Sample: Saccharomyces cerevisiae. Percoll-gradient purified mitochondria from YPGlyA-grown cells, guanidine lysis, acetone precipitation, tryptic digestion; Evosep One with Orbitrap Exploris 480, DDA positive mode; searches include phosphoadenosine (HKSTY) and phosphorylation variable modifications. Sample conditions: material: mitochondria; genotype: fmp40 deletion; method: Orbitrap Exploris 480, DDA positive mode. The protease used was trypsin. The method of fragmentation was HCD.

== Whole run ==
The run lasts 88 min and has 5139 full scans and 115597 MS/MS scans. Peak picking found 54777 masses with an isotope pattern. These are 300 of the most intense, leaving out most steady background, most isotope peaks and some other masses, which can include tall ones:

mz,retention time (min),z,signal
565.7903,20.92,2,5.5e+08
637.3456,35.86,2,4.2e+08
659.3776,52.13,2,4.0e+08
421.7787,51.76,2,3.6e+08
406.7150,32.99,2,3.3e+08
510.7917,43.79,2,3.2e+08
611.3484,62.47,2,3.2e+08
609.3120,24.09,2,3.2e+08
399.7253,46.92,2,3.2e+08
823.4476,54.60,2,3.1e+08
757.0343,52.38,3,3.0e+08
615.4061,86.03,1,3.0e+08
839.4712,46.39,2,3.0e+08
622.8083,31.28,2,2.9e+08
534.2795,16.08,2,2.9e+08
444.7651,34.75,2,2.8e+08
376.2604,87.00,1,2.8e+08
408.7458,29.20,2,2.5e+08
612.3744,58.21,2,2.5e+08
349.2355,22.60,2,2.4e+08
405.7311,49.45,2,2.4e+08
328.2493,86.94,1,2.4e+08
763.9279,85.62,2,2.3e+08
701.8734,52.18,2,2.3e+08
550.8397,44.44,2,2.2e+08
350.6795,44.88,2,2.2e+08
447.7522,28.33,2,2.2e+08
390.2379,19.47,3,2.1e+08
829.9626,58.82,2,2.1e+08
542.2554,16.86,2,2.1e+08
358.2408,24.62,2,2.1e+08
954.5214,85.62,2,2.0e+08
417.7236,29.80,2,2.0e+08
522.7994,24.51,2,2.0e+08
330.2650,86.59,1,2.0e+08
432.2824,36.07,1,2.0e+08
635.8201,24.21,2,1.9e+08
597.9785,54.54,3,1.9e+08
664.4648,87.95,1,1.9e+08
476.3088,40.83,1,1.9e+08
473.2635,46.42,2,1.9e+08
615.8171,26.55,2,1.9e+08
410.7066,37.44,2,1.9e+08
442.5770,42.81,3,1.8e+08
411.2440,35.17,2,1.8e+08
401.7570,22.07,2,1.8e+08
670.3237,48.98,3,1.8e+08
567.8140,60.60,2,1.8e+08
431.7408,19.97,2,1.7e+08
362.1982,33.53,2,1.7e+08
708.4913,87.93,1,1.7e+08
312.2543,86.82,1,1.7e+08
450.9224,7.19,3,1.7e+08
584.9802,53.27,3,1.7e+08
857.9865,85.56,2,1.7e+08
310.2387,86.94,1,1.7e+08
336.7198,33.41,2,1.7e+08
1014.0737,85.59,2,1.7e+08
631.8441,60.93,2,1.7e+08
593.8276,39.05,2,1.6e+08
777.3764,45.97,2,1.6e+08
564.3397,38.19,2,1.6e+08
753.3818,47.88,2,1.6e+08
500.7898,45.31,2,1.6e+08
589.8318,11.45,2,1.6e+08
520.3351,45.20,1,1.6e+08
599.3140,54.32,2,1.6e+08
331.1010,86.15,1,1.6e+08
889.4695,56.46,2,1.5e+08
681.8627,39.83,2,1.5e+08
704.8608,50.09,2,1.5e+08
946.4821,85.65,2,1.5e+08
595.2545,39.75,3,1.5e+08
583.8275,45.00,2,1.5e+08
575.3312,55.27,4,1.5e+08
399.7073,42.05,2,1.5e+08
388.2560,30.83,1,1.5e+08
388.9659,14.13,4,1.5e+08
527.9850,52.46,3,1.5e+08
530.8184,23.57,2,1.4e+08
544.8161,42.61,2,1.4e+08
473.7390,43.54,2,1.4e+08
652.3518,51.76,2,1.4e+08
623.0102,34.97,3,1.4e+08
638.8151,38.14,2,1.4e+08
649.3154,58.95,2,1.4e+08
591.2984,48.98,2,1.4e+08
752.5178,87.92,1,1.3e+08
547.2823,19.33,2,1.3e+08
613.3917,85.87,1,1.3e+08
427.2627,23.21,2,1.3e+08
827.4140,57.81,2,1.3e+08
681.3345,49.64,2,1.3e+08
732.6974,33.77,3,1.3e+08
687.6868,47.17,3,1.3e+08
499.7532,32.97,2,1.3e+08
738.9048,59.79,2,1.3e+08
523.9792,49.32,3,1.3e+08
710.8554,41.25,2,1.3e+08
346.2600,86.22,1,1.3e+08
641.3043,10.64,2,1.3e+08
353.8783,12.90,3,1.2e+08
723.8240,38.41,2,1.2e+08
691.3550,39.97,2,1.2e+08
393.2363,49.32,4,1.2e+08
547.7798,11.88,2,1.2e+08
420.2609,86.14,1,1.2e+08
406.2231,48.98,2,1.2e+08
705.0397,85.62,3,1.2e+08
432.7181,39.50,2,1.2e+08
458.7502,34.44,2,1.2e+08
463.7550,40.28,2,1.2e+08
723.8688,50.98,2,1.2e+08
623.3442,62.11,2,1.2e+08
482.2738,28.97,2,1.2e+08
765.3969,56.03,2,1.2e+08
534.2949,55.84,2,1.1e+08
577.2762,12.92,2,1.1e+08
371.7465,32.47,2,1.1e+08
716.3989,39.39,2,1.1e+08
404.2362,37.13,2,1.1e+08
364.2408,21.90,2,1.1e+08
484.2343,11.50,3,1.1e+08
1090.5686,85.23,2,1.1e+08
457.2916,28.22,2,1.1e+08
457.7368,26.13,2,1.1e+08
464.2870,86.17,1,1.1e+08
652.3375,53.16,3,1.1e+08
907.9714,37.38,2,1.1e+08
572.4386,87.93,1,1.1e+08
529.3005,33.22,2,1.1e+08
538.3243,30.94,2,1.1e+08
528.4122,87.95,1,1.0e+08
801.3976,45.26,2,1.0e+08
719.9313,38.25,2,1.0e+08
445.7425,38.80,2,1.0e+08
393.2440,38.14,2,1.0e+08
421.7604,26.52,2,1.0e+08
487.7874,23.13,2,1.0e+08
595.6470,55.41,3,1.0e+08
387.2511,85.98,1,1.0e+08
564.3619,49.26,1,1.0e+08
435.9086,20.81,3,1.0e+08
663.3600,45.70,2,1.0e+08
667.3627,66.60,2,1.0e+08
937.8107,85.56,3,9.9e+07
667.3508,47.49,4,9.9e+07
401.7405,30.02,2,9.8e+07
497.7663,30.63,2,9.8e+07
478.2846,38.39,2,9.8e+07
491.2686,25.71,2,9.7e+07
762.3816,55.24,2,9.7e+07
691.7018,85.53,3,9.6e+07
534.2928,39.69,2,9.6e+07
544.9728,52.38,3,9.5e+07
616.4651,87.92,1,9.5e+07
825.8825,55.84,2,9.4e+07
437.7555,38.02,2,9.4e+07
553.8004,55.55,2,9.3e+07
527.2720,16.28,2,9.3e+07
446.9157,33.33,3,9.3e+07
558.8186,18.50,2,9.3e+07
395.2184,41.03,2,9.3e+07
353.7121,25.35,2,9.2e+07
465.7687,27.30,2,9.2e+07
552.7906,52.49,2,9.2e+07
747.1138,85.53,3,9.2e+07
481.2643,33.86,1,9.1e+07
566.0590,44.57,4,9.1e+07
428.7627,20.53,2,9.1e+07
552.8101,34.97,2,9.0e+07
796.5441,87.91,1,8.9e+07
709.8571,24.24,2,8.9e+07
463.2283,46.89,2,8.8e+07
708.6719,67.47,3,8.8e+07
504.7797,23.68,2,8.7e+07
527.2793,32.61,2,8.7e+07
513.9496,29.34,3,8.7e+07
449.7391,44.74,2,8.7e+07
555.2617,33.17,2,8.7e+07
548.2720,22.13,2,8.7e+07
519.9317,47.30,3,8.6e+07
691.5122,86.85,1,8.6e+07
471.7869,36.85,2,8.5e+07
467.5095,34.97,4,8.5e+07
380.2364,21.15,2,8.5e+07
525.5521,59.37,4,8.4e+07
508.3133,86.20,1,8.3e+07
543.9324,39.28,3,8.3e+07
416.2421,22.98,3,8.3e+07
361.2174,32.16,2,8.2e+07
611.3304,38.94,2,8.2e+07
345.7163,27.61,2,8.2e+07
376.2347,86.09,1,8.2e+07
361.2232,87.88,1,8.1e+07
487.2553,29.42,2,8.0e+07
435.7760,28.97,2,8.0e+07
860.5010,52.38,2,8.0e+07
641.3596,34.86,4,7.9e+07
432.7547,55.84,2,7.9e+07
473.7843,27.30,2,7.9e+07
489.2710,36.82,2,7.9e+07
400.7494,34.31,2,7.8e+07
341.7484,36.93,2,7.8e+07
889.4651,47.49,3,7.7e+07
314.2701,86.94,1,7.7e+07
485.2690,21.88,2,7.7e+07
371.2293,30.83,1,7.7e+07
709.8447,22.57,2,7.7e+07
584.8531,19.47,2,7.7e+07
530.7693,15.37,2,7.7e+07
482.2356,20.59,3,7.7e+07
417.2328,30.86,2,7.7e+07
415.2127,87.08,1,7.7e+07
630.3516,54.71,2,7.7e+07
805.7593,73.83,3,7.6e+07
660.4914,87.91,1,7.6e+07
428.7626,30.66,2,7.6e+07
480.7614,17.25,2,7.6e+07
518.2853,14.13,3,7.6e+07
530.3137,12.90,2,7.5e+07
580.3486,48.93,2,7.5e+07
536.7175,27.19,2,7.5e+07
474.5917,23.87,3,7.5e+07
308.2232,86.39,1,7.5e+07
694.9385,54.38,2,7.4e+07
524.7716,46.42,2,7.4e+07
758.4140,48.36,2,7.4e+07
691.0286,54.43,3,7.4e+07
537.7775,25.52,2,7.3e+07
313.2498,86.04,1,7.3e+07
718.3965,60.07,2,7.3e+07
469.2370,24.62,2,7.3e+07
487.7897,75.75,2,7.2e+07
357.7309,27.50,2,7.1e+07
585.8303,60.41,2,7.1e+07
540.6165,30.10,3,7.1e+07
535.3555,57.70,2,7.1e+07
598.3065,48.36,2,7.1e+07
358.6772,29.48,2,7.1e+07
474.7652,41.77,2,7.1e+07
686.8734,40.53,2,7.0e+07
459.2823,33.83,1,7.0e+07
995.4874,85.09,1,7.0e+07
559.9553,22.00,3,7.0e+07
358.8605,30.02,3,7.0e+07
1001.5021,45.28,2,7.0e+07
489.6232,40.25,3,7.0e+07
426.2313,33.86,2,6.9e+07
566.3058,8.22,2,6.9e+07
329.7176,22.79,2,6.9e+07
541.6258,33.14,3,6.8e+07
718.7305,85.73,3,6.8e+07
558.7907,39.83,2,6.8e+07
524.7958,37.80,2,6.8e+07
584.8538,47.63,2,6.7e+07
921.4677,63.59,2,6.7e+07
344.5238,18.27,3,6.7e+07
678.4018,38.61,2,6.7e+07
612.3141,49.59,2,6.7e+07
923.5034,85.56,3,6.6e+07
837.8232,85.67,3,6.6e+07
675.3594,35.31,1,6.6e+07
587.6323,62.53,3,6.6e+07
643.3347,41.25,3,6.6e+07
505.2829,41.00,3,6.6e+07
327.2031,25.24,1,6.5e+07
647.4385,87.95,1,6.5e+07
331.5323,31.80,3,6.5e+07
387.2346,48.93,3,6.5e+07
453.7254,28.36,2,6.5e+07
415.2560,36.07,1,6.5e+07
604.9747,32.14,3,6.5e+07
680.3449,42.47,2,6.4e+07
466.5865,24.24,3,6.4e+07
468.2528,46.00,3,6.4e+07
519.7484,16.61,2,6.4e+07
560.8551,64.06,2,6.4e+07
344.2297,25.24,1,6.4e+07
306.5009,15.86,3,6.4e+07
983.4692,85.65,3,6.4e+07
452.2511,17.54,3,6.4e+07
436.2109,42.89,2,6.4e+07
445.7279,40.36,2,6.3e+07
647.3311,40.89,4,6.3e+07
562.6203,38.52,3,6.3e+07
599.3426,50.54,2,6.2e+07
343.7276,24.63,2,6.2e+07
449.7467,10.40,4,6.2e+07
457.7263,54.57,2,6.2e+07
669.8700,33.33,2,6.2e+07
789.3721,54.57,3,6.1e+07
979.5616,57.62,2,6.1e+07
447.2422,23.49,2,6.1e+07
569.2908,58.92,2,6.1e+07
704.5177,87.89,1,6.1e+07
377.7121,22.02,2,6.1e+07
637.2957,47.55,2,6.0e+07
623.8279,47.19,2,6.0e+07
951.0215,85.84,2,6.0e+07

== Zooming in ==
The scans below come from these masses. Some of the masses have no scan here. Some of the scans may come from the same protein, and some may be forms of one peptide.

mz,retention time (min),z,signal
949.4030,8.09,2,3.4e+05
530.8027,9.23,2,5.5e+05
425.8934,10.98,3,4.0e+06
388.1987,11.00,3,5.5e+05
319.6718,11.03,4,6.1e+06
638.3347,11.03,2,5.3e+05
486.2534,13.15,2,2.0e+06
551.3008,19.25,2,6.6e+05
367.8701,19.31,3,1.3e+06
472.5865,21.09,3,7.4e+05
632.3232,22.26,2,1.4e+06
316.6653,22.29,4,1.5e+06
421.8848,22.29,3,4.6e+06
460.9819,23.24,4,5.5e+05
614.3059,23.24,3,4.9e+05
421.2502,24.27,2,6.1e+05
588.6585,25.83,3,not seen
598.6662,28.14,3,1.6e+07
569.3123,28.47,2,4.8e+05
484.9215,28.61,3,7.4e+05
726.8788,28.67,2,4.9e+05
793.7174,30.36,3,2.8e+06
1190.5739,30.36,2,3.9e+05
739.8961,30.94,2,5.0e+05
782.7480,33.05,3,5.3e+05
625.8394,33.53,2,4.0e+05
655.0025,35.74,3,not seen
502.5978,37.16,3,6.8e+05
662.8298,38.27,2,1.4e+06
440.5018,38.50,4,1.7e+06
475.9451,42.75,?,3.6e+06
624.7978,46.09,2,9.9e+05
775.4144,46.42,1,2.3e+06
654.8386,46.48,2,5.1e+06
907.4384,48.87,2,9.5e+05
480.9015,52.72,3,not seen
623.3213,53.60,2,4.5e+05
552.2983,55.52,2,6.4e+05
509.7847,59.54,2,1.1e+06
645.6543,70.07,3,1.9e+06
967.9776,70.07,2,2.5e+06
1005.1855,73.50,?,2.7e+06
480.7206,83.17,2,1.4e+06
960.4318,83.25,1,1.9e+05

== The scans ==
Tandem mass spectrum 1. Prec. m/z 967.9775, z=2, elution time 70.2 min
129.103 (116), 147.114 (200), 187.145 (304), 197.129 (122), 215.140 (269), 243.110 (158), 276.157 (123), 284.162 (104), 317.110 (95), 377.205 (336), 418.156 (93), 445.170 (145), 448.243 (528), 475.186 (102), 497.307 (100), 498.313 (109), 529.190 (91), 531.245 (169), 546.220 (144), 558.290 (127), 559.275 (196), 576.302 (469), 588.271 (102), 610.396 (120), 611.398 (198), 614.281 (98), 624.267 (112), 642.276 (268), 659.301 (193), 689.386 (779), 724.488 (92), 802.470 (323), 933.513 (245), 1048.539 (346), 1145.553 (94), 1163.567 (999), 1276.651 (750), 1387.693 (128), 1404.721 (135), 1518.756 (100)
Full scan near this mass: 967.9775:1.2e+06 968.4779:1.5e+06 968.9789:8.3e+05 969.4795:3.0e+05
Assignment: ITSDNQLDDMILQATEK
Certainty: almost certain, 99%
Source protein: Large ribosomal subunit protein mL50 (MRPL13, Q02204)
Marked peaks: 129.103 -> y1-H2O; 147.114 -> y1; 187.145 -> a2; 197.129 -> b2-H2O; 215.140 -> b2; 243.110 -> int. NQ; 276.157 -> y2; 284.162 -> b3-H2O; 317.110 -> int. SDN; 377.205 -> y3; 418.156 -> int. TSDN; 445.170 -> int. SDNQ; 448.243 -> y4; 475.186 -> int. LDDM; 531.245 -> b5; 558.290 -> y5-H2O; 559.275 -> y5-NH3; 576.302 -> y5; 642.276 -> b6-NH3; 659.301 -> b6; 689.386 -> y6; 802.470 -> y7; 933.513 -> y8; 1048.539 -> y9; 1145.553 -> y10-H2O; 1163.567 -> y10; 1276.651 -> y11; 1387.693 -> y12-NH3; 1404.721 -> y12; 1518.756 -> y13

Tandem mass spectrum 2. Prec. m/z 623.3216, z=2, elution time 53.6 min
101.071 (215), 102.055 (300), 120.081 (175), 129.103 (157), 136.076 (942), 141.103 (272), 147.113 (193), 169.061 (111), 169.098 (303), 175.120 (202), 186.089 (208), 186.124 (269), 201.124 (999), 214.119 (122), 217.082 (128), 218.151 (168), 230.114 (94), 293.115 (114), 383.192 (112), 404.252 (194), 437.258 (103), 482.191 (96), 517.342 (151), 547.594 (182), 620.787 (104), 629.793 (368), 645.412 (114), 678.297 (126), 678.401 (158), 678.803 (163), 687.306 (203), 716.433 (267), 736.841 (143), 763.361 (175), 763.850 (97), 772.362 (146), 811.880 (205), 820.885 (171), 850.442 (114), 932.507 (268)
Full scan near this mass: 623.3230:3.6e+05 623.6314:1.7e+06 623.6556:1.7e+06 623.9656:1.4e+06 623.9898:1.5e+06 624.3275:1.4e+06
Assignment: PGLDTITNTSAR
Certainty: about even, 45%
Other possibilities: anything else - about even, 55%
Source protein: NAD-dependent malic enzyme, mitochondrial (MAE1, P36013), if the peptide is right
Marked peaks: 175.120 -> y1; 383.192 -> b4

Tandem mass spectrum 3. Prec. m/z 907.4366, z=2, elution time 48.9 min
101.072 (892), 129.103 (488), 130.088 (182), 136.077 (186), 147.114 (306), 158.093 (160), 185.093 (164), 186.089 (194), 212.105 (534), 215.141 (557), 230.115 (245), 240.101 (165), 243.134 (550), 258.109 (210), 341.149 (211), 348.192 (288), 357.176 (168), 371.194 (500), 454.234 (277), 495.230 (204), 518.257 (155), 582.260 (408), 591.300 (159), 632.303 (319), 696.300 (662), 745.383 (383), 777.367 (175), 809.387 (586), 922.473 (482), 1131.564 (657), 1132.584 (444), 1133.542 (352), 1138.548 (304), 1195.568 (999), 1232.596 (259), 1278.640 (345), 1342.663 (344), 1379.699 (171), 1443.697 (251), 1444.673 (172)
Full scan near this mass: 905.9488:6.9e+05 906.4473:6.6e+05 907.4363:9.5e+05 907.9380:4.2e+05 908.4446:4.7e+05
Assignment: LEQTFGSELLNSM[Oxidation]SNK
Certainty: almost certain, 99%
Source protein: Sorting assembly machinery 37 kDa subunit (SAM37, P50110)
Marked peaks: 101.072 -> imm. Q; 129.103 -> y1-H2O; 130.088 -> y1-NH3; 147.114 -> y1; 212.105 -> int. QT-H2O; 215.141 -> a2; 230.115 -> int. QT; 240.101 -> int. EQ-H2O; 243.134 -> b2; 258.109 -> int. EQ; 348.192 -> y3; 371.194 -> b3; 454.234 -> b4-H2O; 495.230 -> y4; 518.257 -> y5-CH4SO; 582.260 -> y5; 632.303 -> y6-CH4SO; 696.300 -> y6; 745.383 -> y7-CH4SO; 777.367 -> y14-H2O++; 809.387 -> y7; 922.473 -> y8; 1131.564 -> y11-CH4SO; 1138.548 -> y10; 1195.568 -> y11; 1278.640 -> y12-CH4SO; 1342.663 -> y12; 1443.697 -> y13

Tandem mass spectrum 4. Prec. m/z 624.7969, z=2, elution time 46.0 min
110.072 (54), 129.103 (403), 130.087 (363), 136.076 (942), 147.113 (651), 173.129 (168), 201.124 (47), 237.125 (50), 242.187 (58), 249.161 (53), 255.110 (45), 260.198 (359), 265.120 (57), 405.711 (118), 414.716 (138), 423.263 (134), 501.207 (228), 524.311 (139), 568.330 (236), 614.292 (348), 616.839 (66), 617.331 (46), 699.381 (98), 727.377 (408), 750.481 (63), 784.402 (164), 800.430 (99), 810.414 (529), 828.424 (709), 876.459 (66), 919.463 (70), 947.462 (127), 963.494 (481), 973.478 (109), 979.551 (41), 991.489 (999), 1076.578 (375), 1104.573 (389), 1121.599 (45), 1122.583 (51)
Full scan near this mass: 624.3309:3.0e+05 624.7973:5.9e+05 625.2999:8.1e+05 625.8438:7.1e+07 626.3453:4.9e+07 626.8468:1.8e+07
Assignment: SIEIM[Oxidation]YDSFK
Certainty: about even, 60%
Other possibilities: anything else - about even, 40%
Source protein: Exoribonuclease II, mitochondrial (DSS1, P39112), if the peptide is right
Marked peaks: 129.103 -> y1-H2O; 130.087 -> y1-NH3; 136.076 -> imm. Y; 147.113 -> y1; 173.129 -> a2; 201.124 -> b2

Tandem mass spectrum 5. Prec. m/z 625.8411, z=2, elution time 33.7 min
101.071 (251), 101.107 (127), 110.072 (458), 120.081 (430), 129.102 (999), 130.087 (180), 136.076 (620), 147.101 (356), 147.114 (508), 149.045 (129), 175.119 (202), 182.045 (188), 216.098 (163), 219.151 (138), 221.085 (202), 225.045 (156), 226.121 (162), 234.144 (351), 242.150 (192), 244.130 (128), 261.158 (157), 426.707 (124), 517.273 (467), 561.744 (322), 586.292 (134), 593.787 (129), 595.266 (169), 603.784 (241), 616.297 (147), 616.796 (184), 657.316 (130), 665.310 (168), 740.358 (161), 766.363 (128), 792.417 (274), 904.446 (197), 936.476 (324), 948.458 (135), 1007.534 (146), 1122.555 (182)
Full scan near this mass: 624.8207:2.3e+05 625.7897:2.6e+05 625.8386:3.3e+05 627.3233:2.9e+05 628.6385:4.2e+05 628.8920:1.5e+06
Assignment: KDLESLSMISK
Certainty: almost certain, 99%
Source protein: Exoribonuclease II, mitochondrial (DSS1, P39112)
Marked peaks: 101.107 -> a1; 129.102 -> y1-H2O; 130.087 -> y1-NH3; 147.114 -> y1; 226.121 -> b2-H2O; 234.144 -> y2; 244.130 -> b2; 904.446 -> b8; 1007.534 -> y9; 1122.555 -> y10

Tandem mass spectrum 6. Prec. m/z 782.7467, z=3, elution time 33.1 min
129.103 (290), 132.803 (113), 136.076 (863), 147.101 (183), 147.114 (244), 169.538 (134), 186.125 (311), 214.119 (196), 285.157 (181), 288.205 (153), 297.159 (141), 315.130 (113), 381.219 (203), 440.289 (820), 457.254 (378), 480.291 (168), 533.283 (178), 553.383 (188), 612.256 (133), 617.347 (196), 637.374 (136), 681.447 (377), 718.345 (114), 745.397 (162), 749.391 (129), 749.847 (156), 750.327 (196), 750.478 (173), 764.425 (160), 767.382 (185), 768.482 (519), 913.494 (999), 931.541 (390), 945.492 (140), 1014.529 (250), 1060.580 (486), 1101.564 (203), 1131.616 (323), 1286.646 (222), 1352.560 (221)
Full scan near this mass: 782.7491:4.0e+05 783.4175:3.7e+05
Assignment: RGLILQSYEANSTPAQHVYAK
Certainty: almost certain, 99%
Source protein: NAD-dependent malic enzyme, mitochondrial (MAE1, P36013)
Marked peaks: 129.103 -> y1-H2O; 136.076 -> imm. Y; 147.114 -> y1; 297.159 -> int. PAQ; 315.130 -> int. EAN; 381.219 -> y3; 440.289 -> b4; 457.254 -> y8++; 480.291 -> y4; 533.283 -> int. PAQHV; 553.383 -> b5; 617.347 -> y5; 681.447 -> b6; 745.397 -> y6; 750.478 -> b7-H2O; 768.482 -> b7; 913.494 -> y8; 931.541 -> b8; 1014.529 -> y9; 1060.580 -> b9; 1101.564 -> y10; 1131.616 -> b10; 1286.646 -> y12

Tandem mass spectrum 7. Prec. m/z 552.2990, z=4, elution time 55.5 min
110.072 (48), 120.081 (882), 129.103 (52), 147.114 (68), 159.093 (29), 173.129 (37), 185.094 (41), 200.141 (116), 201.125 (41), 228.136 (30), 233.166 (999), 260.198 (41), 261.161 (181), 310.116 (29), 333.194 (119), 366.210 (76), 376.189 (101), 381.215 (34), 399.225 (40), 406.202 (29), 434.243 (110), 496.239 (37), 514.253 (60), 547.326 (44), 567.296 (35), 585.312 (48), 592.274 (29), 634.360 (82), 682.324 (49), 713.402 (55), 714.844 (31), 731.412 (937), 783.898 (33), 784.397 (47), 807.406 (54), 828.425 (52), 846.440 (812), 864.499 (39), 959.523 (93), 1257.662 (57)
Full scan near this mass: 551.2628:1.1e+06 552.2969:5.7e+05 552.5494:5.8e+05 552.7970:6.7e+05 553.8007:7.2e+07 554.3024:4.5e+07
Assignment: NLVSLIN[Deamidated]GHPYLEVAHVSSR
Certainty: less likely, 25%
Other possibilities: anything else - more likely than not, 75%
Source protein: Protein ARG5,6, mitochondrial (ARG5,6, Q01217), if the peptide is right
Marked peaks: 110.072 -> imm. H; 200.141 -> a2; 228.136 -> b2; 567.296 -> y5-H2O; 585.312 -> y5; 783.898 -> y14++; 784.397 -> y14++ isotope; 1257.662 -> y11

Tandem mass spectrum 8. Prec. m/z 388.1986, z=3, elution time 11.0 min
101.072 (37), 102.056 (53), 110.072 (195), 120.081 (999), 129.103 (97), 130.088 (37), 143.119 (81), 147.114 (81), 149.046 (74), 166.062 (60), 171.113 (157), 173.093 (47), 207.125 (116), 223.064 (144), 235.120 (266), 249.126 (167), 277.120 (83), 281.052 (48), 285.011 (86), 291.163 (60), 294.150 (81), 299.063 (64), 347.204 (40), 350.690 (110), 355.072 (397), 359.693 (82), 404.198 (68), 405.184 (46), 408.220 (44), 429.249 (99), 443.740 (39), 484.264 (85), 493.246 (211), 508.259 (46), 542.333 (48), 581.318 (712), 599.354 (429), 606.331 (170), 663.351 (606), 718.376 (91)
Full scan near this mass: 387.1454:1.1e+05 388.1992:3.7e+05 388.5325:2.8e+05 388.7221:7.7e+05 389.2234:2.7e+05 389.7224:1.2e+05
Assignment: FEAPHPHATR
Certainty: almost certain, 99%
Source protein: NAD-dependent malic enzyme, mitochondrial (MAE1, P36013)
Marked peaks: 102.056 -> imm. E; 110.072 -> imm. H; 120.081 -> imm. F; 173.093 -> int. AT; 207.125 -> int. PH-CO; 235.120 -> int. PH; 249.126 -> a2; 277.120 -> b2; 291.163 -> y5++; 347.204 -> y3; 350.690 -> y6-H2O++; 359.693 -> y6++; 408.220 -> y7++; 443.740 -> y8++; 484.264 -> y4; 508.259 -> y9++; 581.318 -> y5; 718.376 -> y6

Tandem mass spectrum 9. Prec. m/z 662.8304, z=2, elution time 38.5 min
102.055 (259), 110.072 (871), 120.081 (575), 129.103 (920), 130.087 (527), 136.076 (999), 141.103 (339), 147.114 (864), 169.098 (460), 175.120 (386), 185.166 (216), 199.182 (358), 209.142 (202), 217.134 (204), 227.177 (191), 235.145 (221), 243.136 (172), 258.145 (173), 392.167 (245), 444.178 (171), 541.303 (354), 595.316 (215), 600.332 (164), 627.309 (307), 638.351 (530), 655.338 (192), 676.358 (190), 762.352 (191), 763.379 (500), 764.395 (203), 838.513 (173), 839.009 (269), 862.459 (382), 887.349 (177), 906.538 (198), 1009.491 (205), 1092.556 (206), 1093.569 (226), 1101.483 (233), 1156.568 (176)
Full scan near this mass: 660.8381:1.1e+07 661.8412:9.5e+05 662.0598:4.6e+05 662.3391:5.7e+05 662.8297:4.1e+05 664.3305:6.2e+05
Assignment: APFM[Oxidation]VSTIDAEK
Certainty: almost certain, 99%
Source protein: Proline dehydrogenase, mitochondrial (PUT1, P09368)
Marked peaks: 102.055 -> imm. E; 120.081 -> imm. F; 129.103 -> y1-H2O; 130.087 -> y1-NH3; 141.103 -> a2; 147.114 -> y1; 169.098 -> b2; 258.145 -> y2-H2O; 392.167 -> int. PFM[Oxidation]; 595.316 -> y11-CH4SO++; 627.309 -> y11++; 676.358 -> y6; 763.379 -> y7; 862.459 -> y8; 1009.491 -> y9; 1092.556 -> y10-CH4SO; 1093.569 -> y10-CH4SO isotope; 1156.568 -> y10

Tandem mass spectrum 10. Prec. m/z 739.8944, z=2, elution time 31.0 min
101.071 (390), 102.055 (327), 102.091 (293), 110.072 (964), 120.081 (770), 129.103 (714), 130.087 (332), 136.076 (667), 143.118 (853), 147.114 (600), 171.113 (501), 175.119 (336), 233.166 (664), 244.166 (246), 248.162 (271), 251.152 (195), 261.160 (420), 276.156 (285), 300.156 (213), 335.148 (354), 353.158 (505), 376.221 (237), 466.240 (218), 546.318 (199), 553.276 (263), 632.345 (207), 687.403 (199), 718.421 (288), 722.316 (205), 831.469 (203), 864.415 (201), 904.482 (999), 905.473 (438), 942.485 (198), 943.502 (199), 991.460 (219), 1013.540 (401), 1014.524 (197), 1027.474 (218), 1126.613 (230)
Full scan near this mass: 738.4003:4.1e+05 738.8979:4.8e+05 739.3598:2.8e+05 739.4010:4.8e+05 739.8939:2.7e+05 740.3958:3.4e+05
Assignment: SQHLYYAQVIEK
Certainty: highly likely, 90%
Source protein: Exoribonuclease II, mitochondrial (DSS1, P39112)
Marked peaks: 101.071 -> imm. Q; 102.055 -> imm. E; 110.072 -> imm. H; 129.103 -> y1-H2O; 130.087 -> y1-NH3; 136.076 -> imm. Y; 147.114 -> y1; 276.156 -> y2; 335.148 -> b3-H2O; 353.158 -> b3; 466.240 -> b4; 632.345 -> y10++; 687.403 -> y6; 991.460 -> b8; 1013.540 -> y8; 1126.613 -> y9

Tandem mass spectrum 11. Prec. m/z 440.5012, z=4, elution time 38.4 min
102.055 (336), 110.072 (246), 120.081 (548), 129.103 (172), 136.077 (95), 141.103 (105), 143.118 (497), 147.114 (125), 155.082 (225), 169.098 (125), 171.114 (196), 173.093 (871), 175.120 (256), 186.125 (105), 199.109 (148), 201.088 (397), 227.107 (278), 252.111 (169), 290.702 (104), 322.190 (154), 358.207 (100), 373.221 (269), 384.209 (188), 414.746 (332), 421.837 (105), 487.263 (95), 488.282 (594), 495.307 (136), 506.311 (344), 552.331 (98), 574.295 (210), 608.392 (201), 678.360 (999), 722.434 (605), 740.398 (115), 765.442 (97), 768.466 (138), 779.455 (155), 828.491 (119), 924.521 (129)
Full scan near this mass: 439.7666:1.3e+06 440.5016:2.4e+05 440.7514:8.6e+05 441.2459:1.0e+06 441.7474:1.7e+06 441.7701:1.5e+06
Assignment: HNPRPIIFPLSNPTR
Certainty: almost certain, 99%
Source protein: NAD-dependent malic enzyme, mitochondrial (MAE1, P36013)
Marked peaks: 110.072 -> imm. H; 120.081 -> imm. F; 175.120 -> y1; 252.111 -> b2; 358.207 -> b6++; 373.221 -> y3; 384.209 -> y7-NH3++; 414.746 -> b7++; 487.263 -> y4; 488.282 -> b8++; 574.295 -> y5; 828.491 -> b7

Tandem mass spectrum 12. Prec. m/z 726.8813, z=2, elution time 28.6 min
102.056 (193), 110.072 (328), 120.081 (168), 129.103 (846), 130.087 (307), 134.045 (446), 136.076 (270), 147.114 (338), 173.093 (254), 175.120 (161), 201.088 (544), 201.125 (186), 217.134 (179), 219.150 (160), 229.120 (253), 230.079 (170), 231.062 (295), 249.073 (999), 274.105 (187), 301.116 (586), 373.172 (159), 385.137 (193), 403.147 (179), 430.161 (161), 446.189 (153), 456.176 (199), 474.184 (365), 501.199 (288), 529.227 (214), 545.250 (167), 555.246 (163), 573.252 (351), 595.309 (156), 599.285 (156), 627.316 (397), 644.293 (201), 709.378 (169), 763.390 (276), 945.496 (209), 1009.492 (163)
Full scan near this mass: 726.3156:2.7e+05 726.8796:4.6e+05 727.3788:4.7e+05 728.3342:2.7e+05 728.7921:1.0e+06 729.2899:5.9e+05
Against scan 9, the neutral mass is about 128.10 Da heavier. Recurring here: scan 9's y1, y7, y9 and y11++.
Assignment: KAPFM[Oxidation]VSTIDAEK
Certainty: highly likely, 90%
Source protein: Proline dehydrogenase, mitochondrial (PUT1, P09368)
Marked peaks: 102.056 -> imm. E; 120.081 -> imm. F; 129.103 -> y1-H2O; 130.087 -> y1-NH3; 147.114 -> y1; 595.309 -> y11-CH4SO++; 627.316 -> y11++; 763.390 -> y7; 1009.492 -> y9

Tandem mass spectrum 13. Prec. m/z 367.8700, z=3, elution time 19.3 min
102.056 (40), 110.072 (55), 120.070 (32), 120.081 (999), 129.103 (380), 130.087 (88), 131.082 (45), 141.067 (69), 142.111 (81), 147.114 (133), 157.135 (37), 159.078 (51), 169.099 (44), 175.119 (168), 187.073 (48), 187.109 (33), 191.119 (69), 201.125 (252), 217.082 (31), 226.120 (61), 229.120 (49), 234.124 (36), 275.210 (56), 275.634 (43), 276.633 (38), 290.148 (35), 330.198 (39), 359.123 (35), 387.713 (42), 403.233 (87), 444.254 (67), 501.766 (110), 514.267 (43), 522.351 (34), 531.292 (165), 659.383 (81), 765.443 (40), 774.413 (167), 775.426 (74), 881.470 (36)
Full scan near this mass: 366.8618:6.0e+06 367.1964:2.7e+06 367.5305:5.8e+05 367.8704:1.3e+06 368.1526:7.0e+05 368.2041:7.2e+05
Assignment: VDLDKQLDR
Certainty: almost certain, 99%
Source protein: Small ribosomal subunit protein bS6m (MRP17, P28778)
Marked peaks: 175.119 -> y1; 187.109 -> a2; 290.148 -> y2; 330.198 -> y5++; 387.713 -> y6++; 403.233 -> y3; 444.254 -> y7++; 501.766 -> y8++; 514.267 -> y4-NH3; 531.292 -> y4; 659.383 -> y5; 774.413 -> y6

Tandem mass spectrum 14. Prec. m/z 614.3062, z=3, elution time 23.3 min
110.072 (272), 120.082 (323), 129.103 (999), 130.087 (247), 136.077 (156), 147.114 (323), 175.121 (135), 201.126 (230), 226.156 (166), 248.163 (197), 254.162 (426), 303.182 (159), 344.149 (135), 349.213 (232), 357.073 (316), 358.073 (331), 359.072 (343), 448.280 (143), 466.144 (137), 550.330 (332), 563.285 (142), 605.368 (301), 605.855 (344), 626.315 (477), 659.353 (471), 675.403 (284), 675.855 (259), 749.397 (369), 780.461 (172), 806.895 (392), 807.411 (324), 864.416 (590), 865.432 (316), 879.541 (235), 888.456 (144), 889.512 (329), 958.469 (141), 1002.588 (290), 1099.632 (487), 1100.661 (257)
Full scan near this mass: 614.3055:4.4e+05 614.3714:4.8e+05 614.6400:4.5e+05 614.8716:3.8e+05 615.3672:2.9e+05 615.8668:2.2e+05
Assignment: IDDFVHRPSN[Deamidated]NLEQR
Certainty: highly likely, 95%
Source protein: Sorting assembly machinery 37 kDa subunit (SAM37, P50110)
Marked peaks: 110.072 -> imm. H; 120.082 -> imm. F; 175.121 -> y1; 201.126 -> a2; 303.182 -> y2; 344.149 -> b3; 626.315 -> y10++; 659.353 -> y5; 675.855 -> y11++; 749.397 -> y12++; 806.895 -> y13++; 864.416 -> y14++; 865.432 -> b7-H2O; 958.469 -> y8

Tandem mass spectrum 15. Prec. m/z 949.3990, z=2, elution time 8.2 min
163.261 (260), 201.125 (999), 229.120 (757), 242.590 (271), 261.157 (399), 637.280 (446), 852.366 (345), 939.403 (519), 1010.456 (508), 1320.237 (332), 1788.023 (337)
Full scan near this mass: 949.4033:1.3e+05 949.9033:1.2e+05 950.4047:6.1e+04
Assignment: DIEEGTNEASSQSSSN[Deamidated]NK
Certainty: highly likely, 85%
Other possibilities: anything else - less likely, 15%
Source protein: Large ribosomal subunit protein mL50 (MRPL13, Q02204)
Marked peaks: 201.125 -> a2; 229.120 -> b2; 261.157 -> y2; 637.280 -> y6; 852.366 -> y8; 939.403 -> y9; 1010.456 -> y10

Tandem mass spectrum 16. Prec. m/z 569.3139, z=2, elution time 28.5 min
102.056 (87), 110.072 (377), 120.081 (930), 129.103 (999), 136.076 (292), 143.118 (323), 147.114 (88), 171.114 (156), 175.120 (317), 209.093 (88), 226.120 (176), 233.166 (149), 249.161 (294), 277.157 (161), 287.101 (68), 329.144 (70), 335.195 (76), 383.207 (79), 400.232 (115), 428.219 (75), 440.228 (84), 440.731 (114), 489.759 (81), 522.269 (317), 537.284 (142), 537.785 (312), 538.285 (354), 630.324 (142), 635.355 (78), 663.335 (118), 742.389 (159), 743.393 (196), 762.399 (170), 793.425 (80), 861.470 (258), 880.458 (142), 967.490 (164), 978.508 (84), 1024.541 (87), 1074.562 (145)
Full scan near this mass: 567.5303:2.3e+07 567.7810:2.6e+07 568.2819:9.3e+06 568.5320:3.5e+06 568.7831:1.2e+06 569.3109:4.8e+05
Assignment: IYVVNDVTSK
Certainty: highly likely, 95%
Source protein: Large ribosomal subunit protein mL50 (MRPL13, Q02204)
Marked peaks: 129.103 -> y1-H2O; 136.076 -> imm. Y; 147.114 -> y1; 249.161 -> a2; 277.157 -> b2; 335.195 -> y3; 663.335 -> y6; 762.399 -> y7; 861.470 -> y8; 1024.541 -> y9

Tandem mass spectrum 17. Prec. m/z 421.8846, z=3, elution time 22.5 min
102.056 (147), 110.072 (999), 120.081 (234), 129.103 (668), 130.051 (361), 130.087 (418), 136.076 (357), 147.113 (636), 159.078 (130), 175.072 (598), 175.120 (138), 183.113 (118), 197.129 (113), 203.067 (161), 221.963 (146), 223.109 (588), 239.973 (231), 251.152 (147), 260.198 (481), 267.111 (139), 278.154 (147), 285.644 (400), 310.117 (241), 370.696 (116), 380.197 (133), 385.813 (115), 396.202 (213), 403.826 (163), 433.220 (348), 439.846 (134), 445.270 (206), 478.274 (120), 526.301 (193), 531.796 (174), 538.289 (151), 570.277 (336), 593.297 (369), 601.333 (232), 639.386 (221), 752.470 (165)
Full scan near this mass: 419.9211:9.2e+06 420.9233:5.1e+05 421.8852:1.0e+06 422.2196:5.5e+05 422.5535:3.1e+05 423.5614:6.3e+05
Assignment: DSGDHILHELK
Certainty: almost certain, 99%
Source protein: Proline dehydrogenase, mitochondrial (PUT1, P09368)
Marked peaks: 102.056 -> imm. E; 110.072 -> imm. H; 129.103 -> y1-H2O; 130.087 -> y1-NH3; 147.113 -> y1; 175.072 -> a2; 203.067 -> b2; 260.198 -> y2; 310.117 -> int. GDH; 380.197 -> int. LHE; 445.270 -> y7++; 526.301 -> y4; 639.386 -> y5; 752.470 -> y6

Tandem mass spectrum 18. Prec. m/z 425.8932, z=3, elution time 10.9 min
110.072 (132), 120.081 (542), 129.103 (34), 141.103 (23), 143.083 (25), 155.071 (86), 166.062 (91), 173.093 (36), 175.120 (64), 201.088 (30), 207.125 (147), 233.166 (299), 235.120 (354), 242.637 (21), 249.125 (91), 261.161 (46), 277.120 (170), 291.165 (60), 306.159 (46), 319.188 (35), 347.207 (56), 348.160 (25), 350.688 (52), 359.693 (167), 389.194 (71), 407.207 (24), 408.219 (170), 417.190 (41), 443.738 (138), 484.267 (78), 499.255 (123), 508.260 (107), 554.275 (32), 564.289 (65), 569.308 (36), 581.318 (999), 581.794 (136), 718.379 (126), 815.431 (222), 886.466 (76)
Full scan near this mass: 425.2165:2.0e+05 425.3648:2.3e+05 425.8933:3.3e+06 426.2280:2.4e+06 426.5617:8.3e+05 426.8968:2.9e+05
Against scan 8, the neutral mass is about 113.08 Da heavier. The two peak together, so the shorter may have broken off the longer in the ion source. Recurring here: scan 8's y4, y5, y5++, y6, y6++, y7++, y8++ and y9++.
Assignment: IFEAPHPHATR
Certainty: almost certain, 99%
Source protein: NAD-dependent malic enzyme, mitochondrial (MAE1, P36013)
Marked peaks: 110.072 -> imm. H; 120.081 -> imm. F; 173.093 -> int. AT; 175.120 -> y1; 201.088 -> int. EA; 207.125 -> int. PH-CO; 233.166 -> a2; 235.120 -> int. PH; 242.637 -> y4++; 249.125 -> int. FE-CO; 261.161 -> b2; 277.120 -> int. FE; 291.165 -> y5++; 306.159 -> int. APH; 347.207 -> y3; 348.160 -> int. FEA; 350.688 -> y6-H2O++; 359.693 -> y6++; 407.207 -> int. PHAT; 408.219 -> y7++; 443.738 -> y8++; 484.267 -> y4; 499.255 -> y9-H2O++; 508.260 -> y9++; 564.289 -> y5-NH3; 581.318 -> y5; 581.794 -> y10++; 718.379 -> y6; 815.431 -> y7; 886.466 -> y8

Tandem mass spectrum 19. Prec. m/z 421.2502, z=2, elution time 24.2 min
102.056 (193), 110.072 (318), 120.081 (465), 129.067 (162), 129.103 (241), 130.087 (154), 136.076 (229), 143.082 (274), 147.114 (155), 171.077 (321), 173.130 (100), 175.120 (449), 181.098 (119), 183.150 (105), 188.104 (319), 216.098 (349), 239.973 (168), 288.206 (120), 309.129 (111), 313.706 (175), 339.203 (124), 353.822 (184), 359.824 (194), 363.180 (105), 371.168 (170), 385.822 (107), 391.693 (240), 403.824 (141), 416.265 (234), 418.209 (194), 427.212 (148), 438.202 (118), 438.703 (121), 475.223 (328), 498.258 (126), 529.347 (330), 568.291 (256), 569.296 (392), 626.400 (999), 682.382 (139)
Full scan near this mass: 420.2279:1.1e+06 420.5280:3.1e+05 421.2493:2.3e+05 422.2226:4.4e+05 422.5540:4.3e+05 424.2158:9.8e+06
Assignment: NTPLQLR
Certainty: almost certain, 98%
Source protein: Sorting assembly machinery 37 kDa subunit (SAM37, P50110)
Marked peaks: 175.120 -> y1; 188.104 -> a2; 216.098 -> b2; 288.206 -> y2; 313.706 -> y5++; 339.203 -> int. PLQ; 416.265 -> y3; 529.347 -> y4; 626.400 -> y5

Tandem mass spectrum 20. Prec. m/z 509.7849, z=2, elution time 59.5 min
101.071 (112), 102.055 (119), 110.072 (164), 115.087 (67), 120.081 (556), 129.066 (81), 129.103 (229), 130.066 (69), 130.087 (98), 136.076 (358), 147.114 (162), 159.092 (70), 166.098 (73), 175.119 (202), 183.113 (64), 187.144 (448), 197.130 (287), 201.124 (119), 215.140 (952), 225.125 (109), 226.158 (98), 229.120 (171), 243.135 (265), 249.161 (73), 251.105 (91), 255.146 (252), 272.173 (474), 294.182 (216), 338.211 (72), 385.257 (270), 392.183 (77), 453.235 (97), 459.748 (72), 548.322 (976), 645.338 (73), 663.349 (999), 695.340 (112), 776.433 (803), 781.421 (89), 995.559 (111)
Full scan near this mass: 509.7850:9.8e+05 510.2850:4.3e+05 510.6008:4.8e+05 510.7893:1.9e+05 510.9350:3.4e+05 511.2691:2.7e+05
Assignment: ELLDYLPR
Certainty: almost certain, 99%
Source protein: Protein ARG5,6, mitochondrial (ARG5,6, Q01217)
Marked peaks: 102.055 -> a1; 136.076 -> imm. Y; 175.119 -> y1; 201.124 -> int. LD-CO; 215.140 -> a2; 225.125 -> b2-H2O; 229.120 -> int. LD; 243.135 -> b2; 255.146 -> y2-NH3; 272.173 -> y2; 338.211 -> b3-H2O; 385.257 -> y3; 392.183 -> int. LDY; 453.235 -> b4-H2O; 548.322 -> y4; 645.338 -> y5-H2O; 663.349 -> y5; 776.433 -> y6

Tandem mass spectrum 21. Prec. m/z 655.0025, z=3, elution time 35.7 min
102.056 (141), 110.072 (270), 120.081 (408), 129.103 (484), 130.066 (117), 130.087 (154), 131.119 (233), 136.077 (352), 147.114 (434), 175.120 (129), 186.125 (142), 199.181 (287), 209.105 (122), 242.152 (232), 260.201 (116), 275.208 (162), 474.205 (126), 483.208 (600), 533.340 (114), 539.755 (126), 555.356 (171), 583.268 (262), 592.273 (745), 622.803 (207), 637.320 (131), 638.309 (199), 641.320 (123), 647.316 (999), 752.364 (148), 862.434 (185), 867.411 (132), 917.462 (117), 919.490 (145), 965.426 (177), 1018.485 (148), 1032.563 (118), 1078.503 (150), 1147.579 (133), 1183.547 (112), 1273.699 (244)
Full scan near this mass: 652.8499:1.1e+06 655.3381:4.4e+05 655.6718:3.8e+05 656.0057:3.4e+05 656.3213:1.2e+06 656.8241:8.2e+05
Assignment: unidentified

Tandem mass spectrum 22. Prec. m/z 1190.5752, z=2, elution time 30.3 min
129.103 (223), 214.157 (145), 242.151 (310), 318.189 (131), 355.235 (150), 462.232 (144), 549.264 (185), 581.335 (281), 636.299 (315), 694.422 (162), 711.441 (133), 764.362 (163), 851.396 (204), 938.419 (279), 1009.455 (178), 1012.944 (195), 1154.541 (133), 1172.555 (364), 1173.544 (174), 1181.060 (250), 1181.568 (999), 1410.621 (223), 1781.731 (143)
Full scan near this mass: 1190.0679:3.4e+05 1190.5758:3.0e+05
Assignment: QLIKDIEEGTNEASSQSSSNNK isolated at M+1
Certainty: almost certain, 99%
Source protein: Large ribosomal subunit protein mL50 (MRPL13, Q02204)
Marked peaks: 129.103 -> y1-H2O; 214.157 -> a2; 242.151 -> b2; 355.235 -> b3; 462.232 -> y4; 549.264 -> y5; 581.335 -> b5-NH3; 636.299 -> y6; 694.422 -> b6-NH3; 711.441 -> b6; 764.362 -> y7; 851.396 -> y8; 938.419 -> y9; 1009.455 -> y10; 1012.944 -> y19++; 1181.060 -> p-H2O++; 1181.568 -> p-NH3++; 1410.621 -> y14

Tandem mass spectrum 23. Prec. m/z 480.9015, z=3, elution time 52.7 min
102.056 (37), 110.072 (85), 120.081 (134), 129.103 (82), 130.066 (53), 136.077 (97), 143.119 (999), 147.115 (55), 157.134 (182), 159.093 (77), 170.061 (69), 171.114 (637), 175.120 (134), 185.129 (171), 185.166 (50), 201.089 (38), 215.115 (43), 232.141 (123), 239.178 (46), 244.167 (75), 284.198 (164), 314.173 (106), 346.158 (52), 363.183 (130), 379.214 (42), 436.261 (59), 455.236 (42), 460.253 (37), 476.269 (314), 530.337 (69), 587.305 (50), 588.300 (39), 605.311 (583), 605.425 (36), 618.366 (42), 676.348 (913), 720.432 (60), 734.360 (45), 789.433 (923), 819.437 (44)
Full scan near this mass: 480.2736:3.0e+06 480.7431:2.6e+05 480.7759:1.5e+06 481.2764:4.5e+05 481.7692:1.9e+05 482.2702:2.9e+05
Assignment: no reliable match

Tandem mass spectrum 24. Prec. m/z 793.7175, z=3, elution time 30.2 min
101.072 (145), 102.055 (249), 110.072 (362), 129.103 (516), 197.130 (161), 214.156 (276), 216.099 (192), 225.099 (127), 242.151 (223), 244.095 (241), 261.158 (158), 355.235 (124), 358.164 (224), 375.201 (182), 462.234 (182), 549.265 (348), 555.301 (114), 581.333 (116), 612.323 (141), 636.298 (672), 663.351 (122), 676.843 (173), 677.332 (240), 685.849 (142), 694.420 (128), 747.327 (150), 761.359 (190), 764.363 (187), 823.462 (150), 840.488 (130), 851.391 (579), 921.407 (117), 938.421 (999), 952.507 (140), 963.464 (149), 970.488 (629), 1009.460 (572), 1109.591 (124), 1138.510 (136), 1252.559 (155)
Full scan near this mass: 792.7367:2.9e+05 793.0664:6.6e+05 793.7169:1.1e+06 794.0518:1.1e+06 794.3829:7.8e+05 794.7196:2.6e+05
Assignment: QLIKDIEEGTNEASSQSSSNNK
Certainty: almost certain, 99%
Source protein: Large ribosomal subunit protein mL50 (MRPL13, Q02204)
Marked peaks: 101.072 -> a1; 102.055 -> imm. E; 129.103 -> y1-H2O; 214.156 -> a2; 216.099 -> int. TN; 242.151 -> b2; 244.095 -> int. NE; 261.158 -> y2; 355.235 -> b3; 358.164 -> int. DIE; 375.201 -> y3; 462.234 -> y4; 549.265 -> y5; 555.301 -> b10-H2O++; 581.333 -> b5-NH3; 612.323 -> b11-H2O++; 636.298 -> y6; 676.843 -> b12-H2O++; 677.332 -> b12-NH3++; 685.849 -> b12++; 694.420 -> b6-NH3; 747.327 -> y7-NH3; 764.363 -> y7; 823.462 -> b7-NH3; 840.488 -> b7; 851.391 -> y8; 938.421 -> y9; 952.507 -> b8-NH3; 1009.460 -> y10; 1109.591 -> b10-H2O; 1138.510 -> y11; 1252.559 -> y12

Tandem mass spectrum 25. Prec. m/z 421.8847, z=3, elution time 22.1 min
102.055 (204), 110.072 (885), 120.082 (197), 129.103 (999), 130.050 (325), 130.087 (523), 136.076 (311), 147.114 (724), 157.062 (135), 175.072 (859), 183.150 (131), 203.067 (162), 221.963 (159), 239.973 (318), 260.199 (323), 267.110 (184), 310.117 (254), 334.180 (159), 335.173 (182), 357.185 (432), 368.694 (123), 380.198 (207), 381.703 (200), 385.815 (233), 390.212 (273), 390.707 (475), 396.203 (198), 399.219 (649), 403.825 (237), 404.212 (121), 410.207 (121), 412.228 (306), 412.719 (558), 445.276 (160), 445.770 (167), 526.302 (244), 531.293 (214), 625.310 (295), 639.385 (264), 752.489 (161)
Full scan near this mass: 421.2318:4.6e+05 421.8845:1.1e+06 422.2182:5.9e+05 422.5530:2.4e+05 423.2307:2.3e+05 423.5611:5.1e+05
The same precursor as scan 17 and at about the same time. The peaks in common include that scan's b2, y1, y2, y4 and y5.
Assignment: DSGDHILHELK
Certainty: almost certain, 99%
Source protein: Proline dehydrogenase, mitochondrial (PUT1, P09368)
Marked peaks: 102.055 -> imm. E; 110.072 -> imm. H; 129.103 -> y1-H2O; 130.087 -> y1-NH3; 147.114 -> y1; 175.072 -> a2; 203.067 -> b2; 260.199 -> y2; 310.117 -> int. GDH; 380.198 -> int. LHE; 526.302 -> y4; 531.293 -> y9++; 639.385 -> y5

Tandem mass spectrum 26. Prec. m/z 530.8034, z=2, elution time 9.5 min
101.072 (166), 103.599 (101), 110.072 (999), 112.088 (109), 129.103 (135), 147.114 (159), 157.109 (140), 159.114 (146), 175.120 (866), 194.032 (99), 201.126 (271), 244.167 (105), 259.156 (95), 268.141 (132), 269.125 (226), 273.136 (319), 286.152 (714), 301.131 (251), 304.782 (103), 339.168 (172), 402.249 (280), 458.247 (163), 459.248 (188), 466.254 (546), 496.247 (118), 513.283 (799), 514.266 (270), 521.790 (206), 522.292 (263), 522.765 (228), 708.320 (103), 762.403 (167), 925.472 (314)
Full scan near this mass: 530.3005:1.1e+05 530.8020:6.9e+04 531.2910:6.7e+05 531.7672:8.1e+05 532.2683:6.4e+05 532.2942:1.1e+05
Assignment: no confident match

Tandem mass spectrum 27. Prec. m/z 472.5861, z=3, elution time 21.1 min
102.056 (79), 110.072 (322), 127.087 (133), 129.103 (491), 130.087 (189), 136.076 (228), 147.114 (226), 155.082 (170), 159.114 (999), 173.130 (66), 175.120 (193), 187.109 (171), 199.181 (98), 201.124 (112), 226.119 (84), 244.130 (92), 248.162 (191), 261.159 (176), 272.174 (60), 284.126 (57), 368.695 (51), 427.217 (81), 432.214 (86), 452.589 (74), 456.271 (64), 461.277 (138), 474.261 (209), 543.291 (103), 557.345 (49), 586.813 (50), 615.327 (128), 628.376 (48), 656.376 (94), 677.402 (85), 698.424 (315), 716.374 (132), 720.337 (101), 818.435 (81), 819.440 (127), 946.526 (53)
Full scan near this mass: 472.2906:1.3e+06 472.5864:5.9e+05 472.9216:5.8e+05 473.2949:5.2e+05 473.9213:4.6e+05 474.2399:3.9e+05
Assignment: SVGPEKDIESINK
Certainty: almost certain, 99%
Source protein: Exoribonuclease II, mitochondrial (DSS1, P39112)
Marked peaks: 102.056 -> imm. E; 129.103 -> y1-H2O; 130.087 -> y1-NH3; 147.114 -> y1; 159.114 -> a2; 187.109 -> b2; 226.119 -> b3-H2O; 244.130 -> b3; 261.159 -> y2; 284.126 -> int. GPE; 461.277 -> y4; 586.813 -> y10++; 615.327 -> y11++; 818.435 -> y7; 946.526 -> y8

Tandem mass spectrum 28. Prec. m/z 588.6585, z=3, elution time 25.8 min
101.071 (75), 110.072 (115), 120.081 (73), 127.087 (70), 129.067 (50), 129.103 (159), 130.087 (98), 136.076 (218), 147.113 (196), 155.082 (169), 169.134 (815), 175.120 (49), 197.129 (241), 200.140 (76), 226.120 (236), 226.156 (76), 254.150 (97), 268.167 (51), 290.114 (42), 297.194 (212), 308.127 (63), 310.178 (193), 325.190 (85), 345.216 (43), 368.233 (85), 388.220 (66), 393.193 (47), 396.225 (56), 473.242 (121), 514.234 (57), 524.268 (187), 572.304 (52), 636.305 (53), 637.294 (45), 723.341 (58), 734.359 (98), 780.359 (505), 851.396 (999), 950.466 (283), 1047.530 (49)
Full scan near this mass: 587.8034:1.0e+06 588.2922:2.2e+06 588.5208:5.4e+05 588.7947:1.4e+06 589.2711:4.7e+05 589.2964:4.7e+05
Assignment: LPAGIHSLIQPESHHK
Certainty: about even, 60%
Other possibilities: anything else - about even, 40%
Source protein: Exoribonuclease II, mitochondrial (DSS1, P39112), if the peptide is right
Marked peaks: 101.071 -> imm. Q; 110.072 -> imm. H; 129.103 -> y1-H2O; 130.087 -> y1-NH3; 147.113 -> y1; 637.294 -> y5; 734.359 -> y6
Apparently also in the isolation window: AGPVAGSYYYK/2 at m/z 588.29, with 129.067 -> b2; 226.120 -> b3; 310.178 -> y2; 325.190 -> b4; 396.225 -> b5; 473.242 -> y3; 636.305 -> y4; 780.359 -> y6; 851.396 -> y7; 950.466 -> y8

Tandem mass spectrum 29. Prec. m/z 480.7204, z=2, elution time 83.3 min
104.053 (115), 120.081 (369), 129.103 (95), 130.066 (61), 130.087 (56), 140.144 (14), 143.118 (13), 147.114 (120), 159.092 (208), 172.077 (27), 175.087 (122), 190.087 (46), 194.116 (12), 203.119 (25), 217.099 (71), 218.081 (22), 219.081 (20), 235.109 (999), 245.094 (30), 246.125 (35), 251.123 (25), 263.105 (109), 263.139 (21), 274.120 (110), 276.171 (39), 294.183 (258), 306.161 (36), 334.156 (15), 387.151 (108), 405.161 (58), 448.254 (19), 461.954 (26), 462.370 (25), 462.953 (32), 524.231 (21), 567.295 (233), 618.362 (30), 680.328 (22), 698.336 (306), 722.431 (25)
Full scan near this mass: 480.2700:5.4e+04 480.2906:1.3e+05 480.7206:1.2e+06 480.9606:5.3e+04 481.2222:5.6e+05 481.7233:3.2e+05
Assignment: DFMSWFK
Certainty: highly likely, 95%
Source protein: Large ribosomal subunit protein mL50 (MRPL13, Q02204)
Marked peaks: 104.053 -> imm. M; 120.081 -> imm. F; 129.103 -> y1-H2O; 130.087 -> y1-NH3; 147.114 -> y1; 159.092 -> imm. W; 219.081 -> int. MS; 235.109 -> a2; 245.094 -> b2-H2O; 246.125 -> int. SW-CO; 263.105 -> b2; 274.120 -> int. SW; 276.171 -> y2-H2O; 294.183 -> y2; 306.161 -> int. WF-CO; 334.156 -> int. WF; 387.151 -> int. MSW-H2O; 405.161 -> int. MSW; 567.295 -> y4; 680.328 -> y5-H2O; 698.336 -> y5

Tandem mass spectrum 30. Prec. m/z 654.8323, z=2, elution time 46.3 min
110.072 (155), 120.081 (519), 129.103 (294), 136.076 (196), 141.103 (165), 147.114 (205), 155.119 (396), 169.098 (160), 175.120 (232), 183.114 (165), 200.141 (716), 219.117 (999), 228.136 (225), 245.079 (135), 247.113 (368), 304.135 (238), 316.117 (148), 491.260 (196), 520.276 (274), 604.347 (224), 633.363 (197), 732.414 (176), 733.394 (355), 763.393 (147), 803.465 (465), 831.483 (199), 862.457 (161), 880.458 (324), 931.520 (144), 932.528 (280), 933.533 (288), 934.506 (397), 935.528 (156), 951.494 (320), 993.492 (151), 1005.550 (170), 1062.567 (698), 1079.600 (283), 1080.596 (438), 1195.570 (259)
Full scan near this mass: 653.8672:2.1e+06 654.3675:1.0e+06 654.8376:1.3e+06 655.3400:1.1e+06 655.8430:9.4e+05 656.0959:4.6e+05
Relative to scan 9, this peptide measures about 16.00 Da lighter. Shared peaks include that scan's b2, y1, y7 and y8. Shifted by that mass: scan 9's y9 to 993.492.
Assignment: APFMVSTIDAEK
Certainty: highly likely, 90%
Source protein: Proline dehydrogenase, mitochondrial (PUT1, P09368)
Marked peaks: 120.081 -> imm. F; 129.103 -> y1-H2O; 141.103 -> a2; 147.114 -> y1; 169.098 -> b2; 763.393 -> y7; 862.457 -> y8; 993.492 -> y9

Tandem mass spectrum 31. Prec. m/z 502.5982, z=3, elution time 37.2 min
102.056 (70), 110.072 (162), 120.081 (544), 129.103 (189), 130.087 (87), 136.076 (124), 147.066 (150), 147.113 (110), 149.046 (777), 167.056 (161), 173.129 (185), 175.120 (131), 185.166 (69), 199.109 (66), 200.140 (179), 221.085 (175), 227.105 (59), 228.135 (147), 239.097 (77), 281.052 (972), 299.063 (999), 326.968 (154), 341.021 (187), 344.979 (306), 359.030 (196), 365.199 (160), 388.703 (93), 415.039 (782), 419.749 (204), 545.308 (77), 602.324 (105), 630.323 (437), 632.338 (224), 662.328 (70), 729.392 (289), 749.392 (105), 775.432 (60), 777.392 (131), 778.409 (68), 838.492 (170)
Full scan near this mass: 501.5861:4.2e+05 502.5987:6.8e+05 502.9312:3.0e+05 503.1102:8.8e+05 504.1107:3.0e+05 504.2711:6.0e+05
Assignment: RSSIGEFPSADALR
Certainty: highly likely, 90%
Source protein: Protein ARG5,6, mitochondrial (ARG5,6, Q01217)
Marked peaks: 102.056 -> imm. E; 120.081 -> imm. F; 175.120 -> y1; 365.199 -> y7++; 545.308 -> y5; 602.324 -> a6; 630.323 -> b6; 632.338 -> y6; 729.392 -> y7; 749.392 -> a7; 777.392 -> b7

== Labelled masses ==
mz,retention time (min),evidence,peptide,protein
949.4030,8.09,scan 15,DIEEGTNEASSQSSSN[Deamidated]NK,MRPL13
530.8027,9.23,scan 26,unlabelled,-
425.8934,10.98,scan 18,IFEAPHPHATR,MAE1
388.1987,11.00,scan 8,FEAPHPHATR,MAE1
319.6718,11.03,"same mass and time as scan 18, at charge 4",IFEAPHPHATR,MAE1
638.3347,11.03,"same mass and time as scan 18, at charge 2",IFEAPHPHATR,MAE1
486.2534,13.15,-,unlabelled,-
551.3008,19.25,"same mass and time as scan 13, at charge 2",VDLDKQLDR,MRP17
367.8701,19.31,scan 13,VDLDKQLDR,MRP17
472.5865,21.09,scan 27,SVGPEKDIESINK,DSS1
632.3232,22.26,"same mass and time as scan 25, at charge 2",DSGDHILHELK,PUT1
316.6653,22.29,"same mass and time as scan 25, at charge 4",DSGDHILHELK,PUT1
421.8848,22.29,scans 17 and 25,DSGDHILHELK,PUT1
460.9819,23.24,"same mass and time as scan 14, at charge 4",IDDFVHRPSN[Deamidated]NLEQR,SAM37
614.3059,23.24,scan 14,IDDFVHRPSN[Deamidated]NLEQR,SAM37
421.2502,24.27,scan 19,NTPLQLR,SAM37
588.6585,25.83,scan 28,LPAGIHSLIQPESHHK (uncertain),"DSS1, if the peptide is right"
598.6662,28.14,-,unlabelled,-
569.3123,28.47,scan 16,IYVVNDVTSK,MRPL13
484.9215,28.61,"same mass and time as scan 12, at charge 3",KAPFM[Oxidation]VSTIDAEK,PUT1
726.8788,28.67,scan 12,KAPFM[Oxidation]VSTIDAEK,PUT1
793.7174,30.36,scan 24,QLIKDIEEGTNEASSQSSSNNK,MRPL13
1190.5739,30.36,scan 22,QLIKDIEEGTNEASSQSSSNNK isolated at M+1,MRPL13
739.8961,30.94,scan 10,SQHLYYAQVIEK,DSS1
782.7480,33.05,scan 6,RGLILQSYEANSTPAQHVYAK,MAE1
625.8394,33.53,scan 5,KDLESLSMISK,DSS1
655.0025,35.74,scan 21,unlabelled,-
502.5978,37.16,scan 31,RSSIGEFPSADALR,"ARG5,6"
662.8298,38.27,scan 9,APFM[Oxidation]VSTIDAEK,PUT1
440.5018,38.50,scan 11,HNPRPIIFPLSNPTR,MAE1
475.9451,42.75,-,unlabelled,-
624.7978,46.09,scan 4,SIEIM[Oxidation]YDSFK (uncertain),"DSS1, if the peptide is right"
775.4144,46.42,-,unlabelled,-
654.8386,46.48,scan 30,APFMVSTIDAEK,PUT1
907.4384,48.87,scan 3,LEQTFGSELLNSM[Oxidation]SNK,SAM37
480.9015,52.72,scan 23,unlabelled,-
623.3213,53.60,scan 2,PGLDTITNTSAR (only a guess),"MAE1, if the peptide is right"
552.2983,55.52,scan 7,NLVSLIN[Deamidated]GHPYLEVAHVSSR (only a guess),"ARG5,6, if the peptide is right"
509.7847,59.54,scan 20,ELLDYLPR,"ARG5,6"
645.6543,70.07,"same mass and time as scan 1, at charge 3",ITSDNQLDDMILQATEK,MRPL13
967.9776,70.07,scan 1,ITSDNQLDDMILQATEK,MRPL13
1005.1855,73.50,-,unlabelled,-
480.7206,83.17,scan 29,DFMSWFK,MRPL13
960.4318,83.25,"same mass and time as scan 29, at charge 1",DFMSWFK,MRPL13

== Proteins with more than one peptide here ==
- Scans 1, 15, 16, 22, 24 and 29: 5 peptides of Large ribosomal subunit protein mL50 (MRPL13, Q02204). These scans cover residues 38-44, 60-81, 123-139 and 224-233 of its 264 residues.
- Scans 3, 14 and 19: 3 peptides of Sorting assembly machinery 37 kDa subunit (SAM37, P50110). These scans cover residues 156-162 and 275-305 of its 327 residues.
- Scans 5, 10 and 27: 3 peptides of Exoribonuclease II, mitochondrial (DSS1, P39112). These scans cover residues 63-75, 381-392 and 683-693 of its 969 residues. Scans 4 and 28 may belong here too.
- Scans 6, 8, 11 and 18: 4 peptides of NAD-dependent malic enzyme, mitochondrial (MAE1, P36013). These scans cover residues 77-87, 422-442 and 488-502 of its 669 residues. Scan 2 may belong here too.
- Scans 9, 12, 17, 25 and 30: 3 peptides of Proline dehydrogenase, mitochondrial (PUT1, P09368). These scans cover residues 248-260 and 299-309 of its 476 residues.
- Scans 20 and 31: 2 peptides of Protein ARG5,6, mitochondrial (ARG5,6, Q01217). These scans cover residues 315-322 and 357-370 of its 863 residues. Scan 7 may belong here too.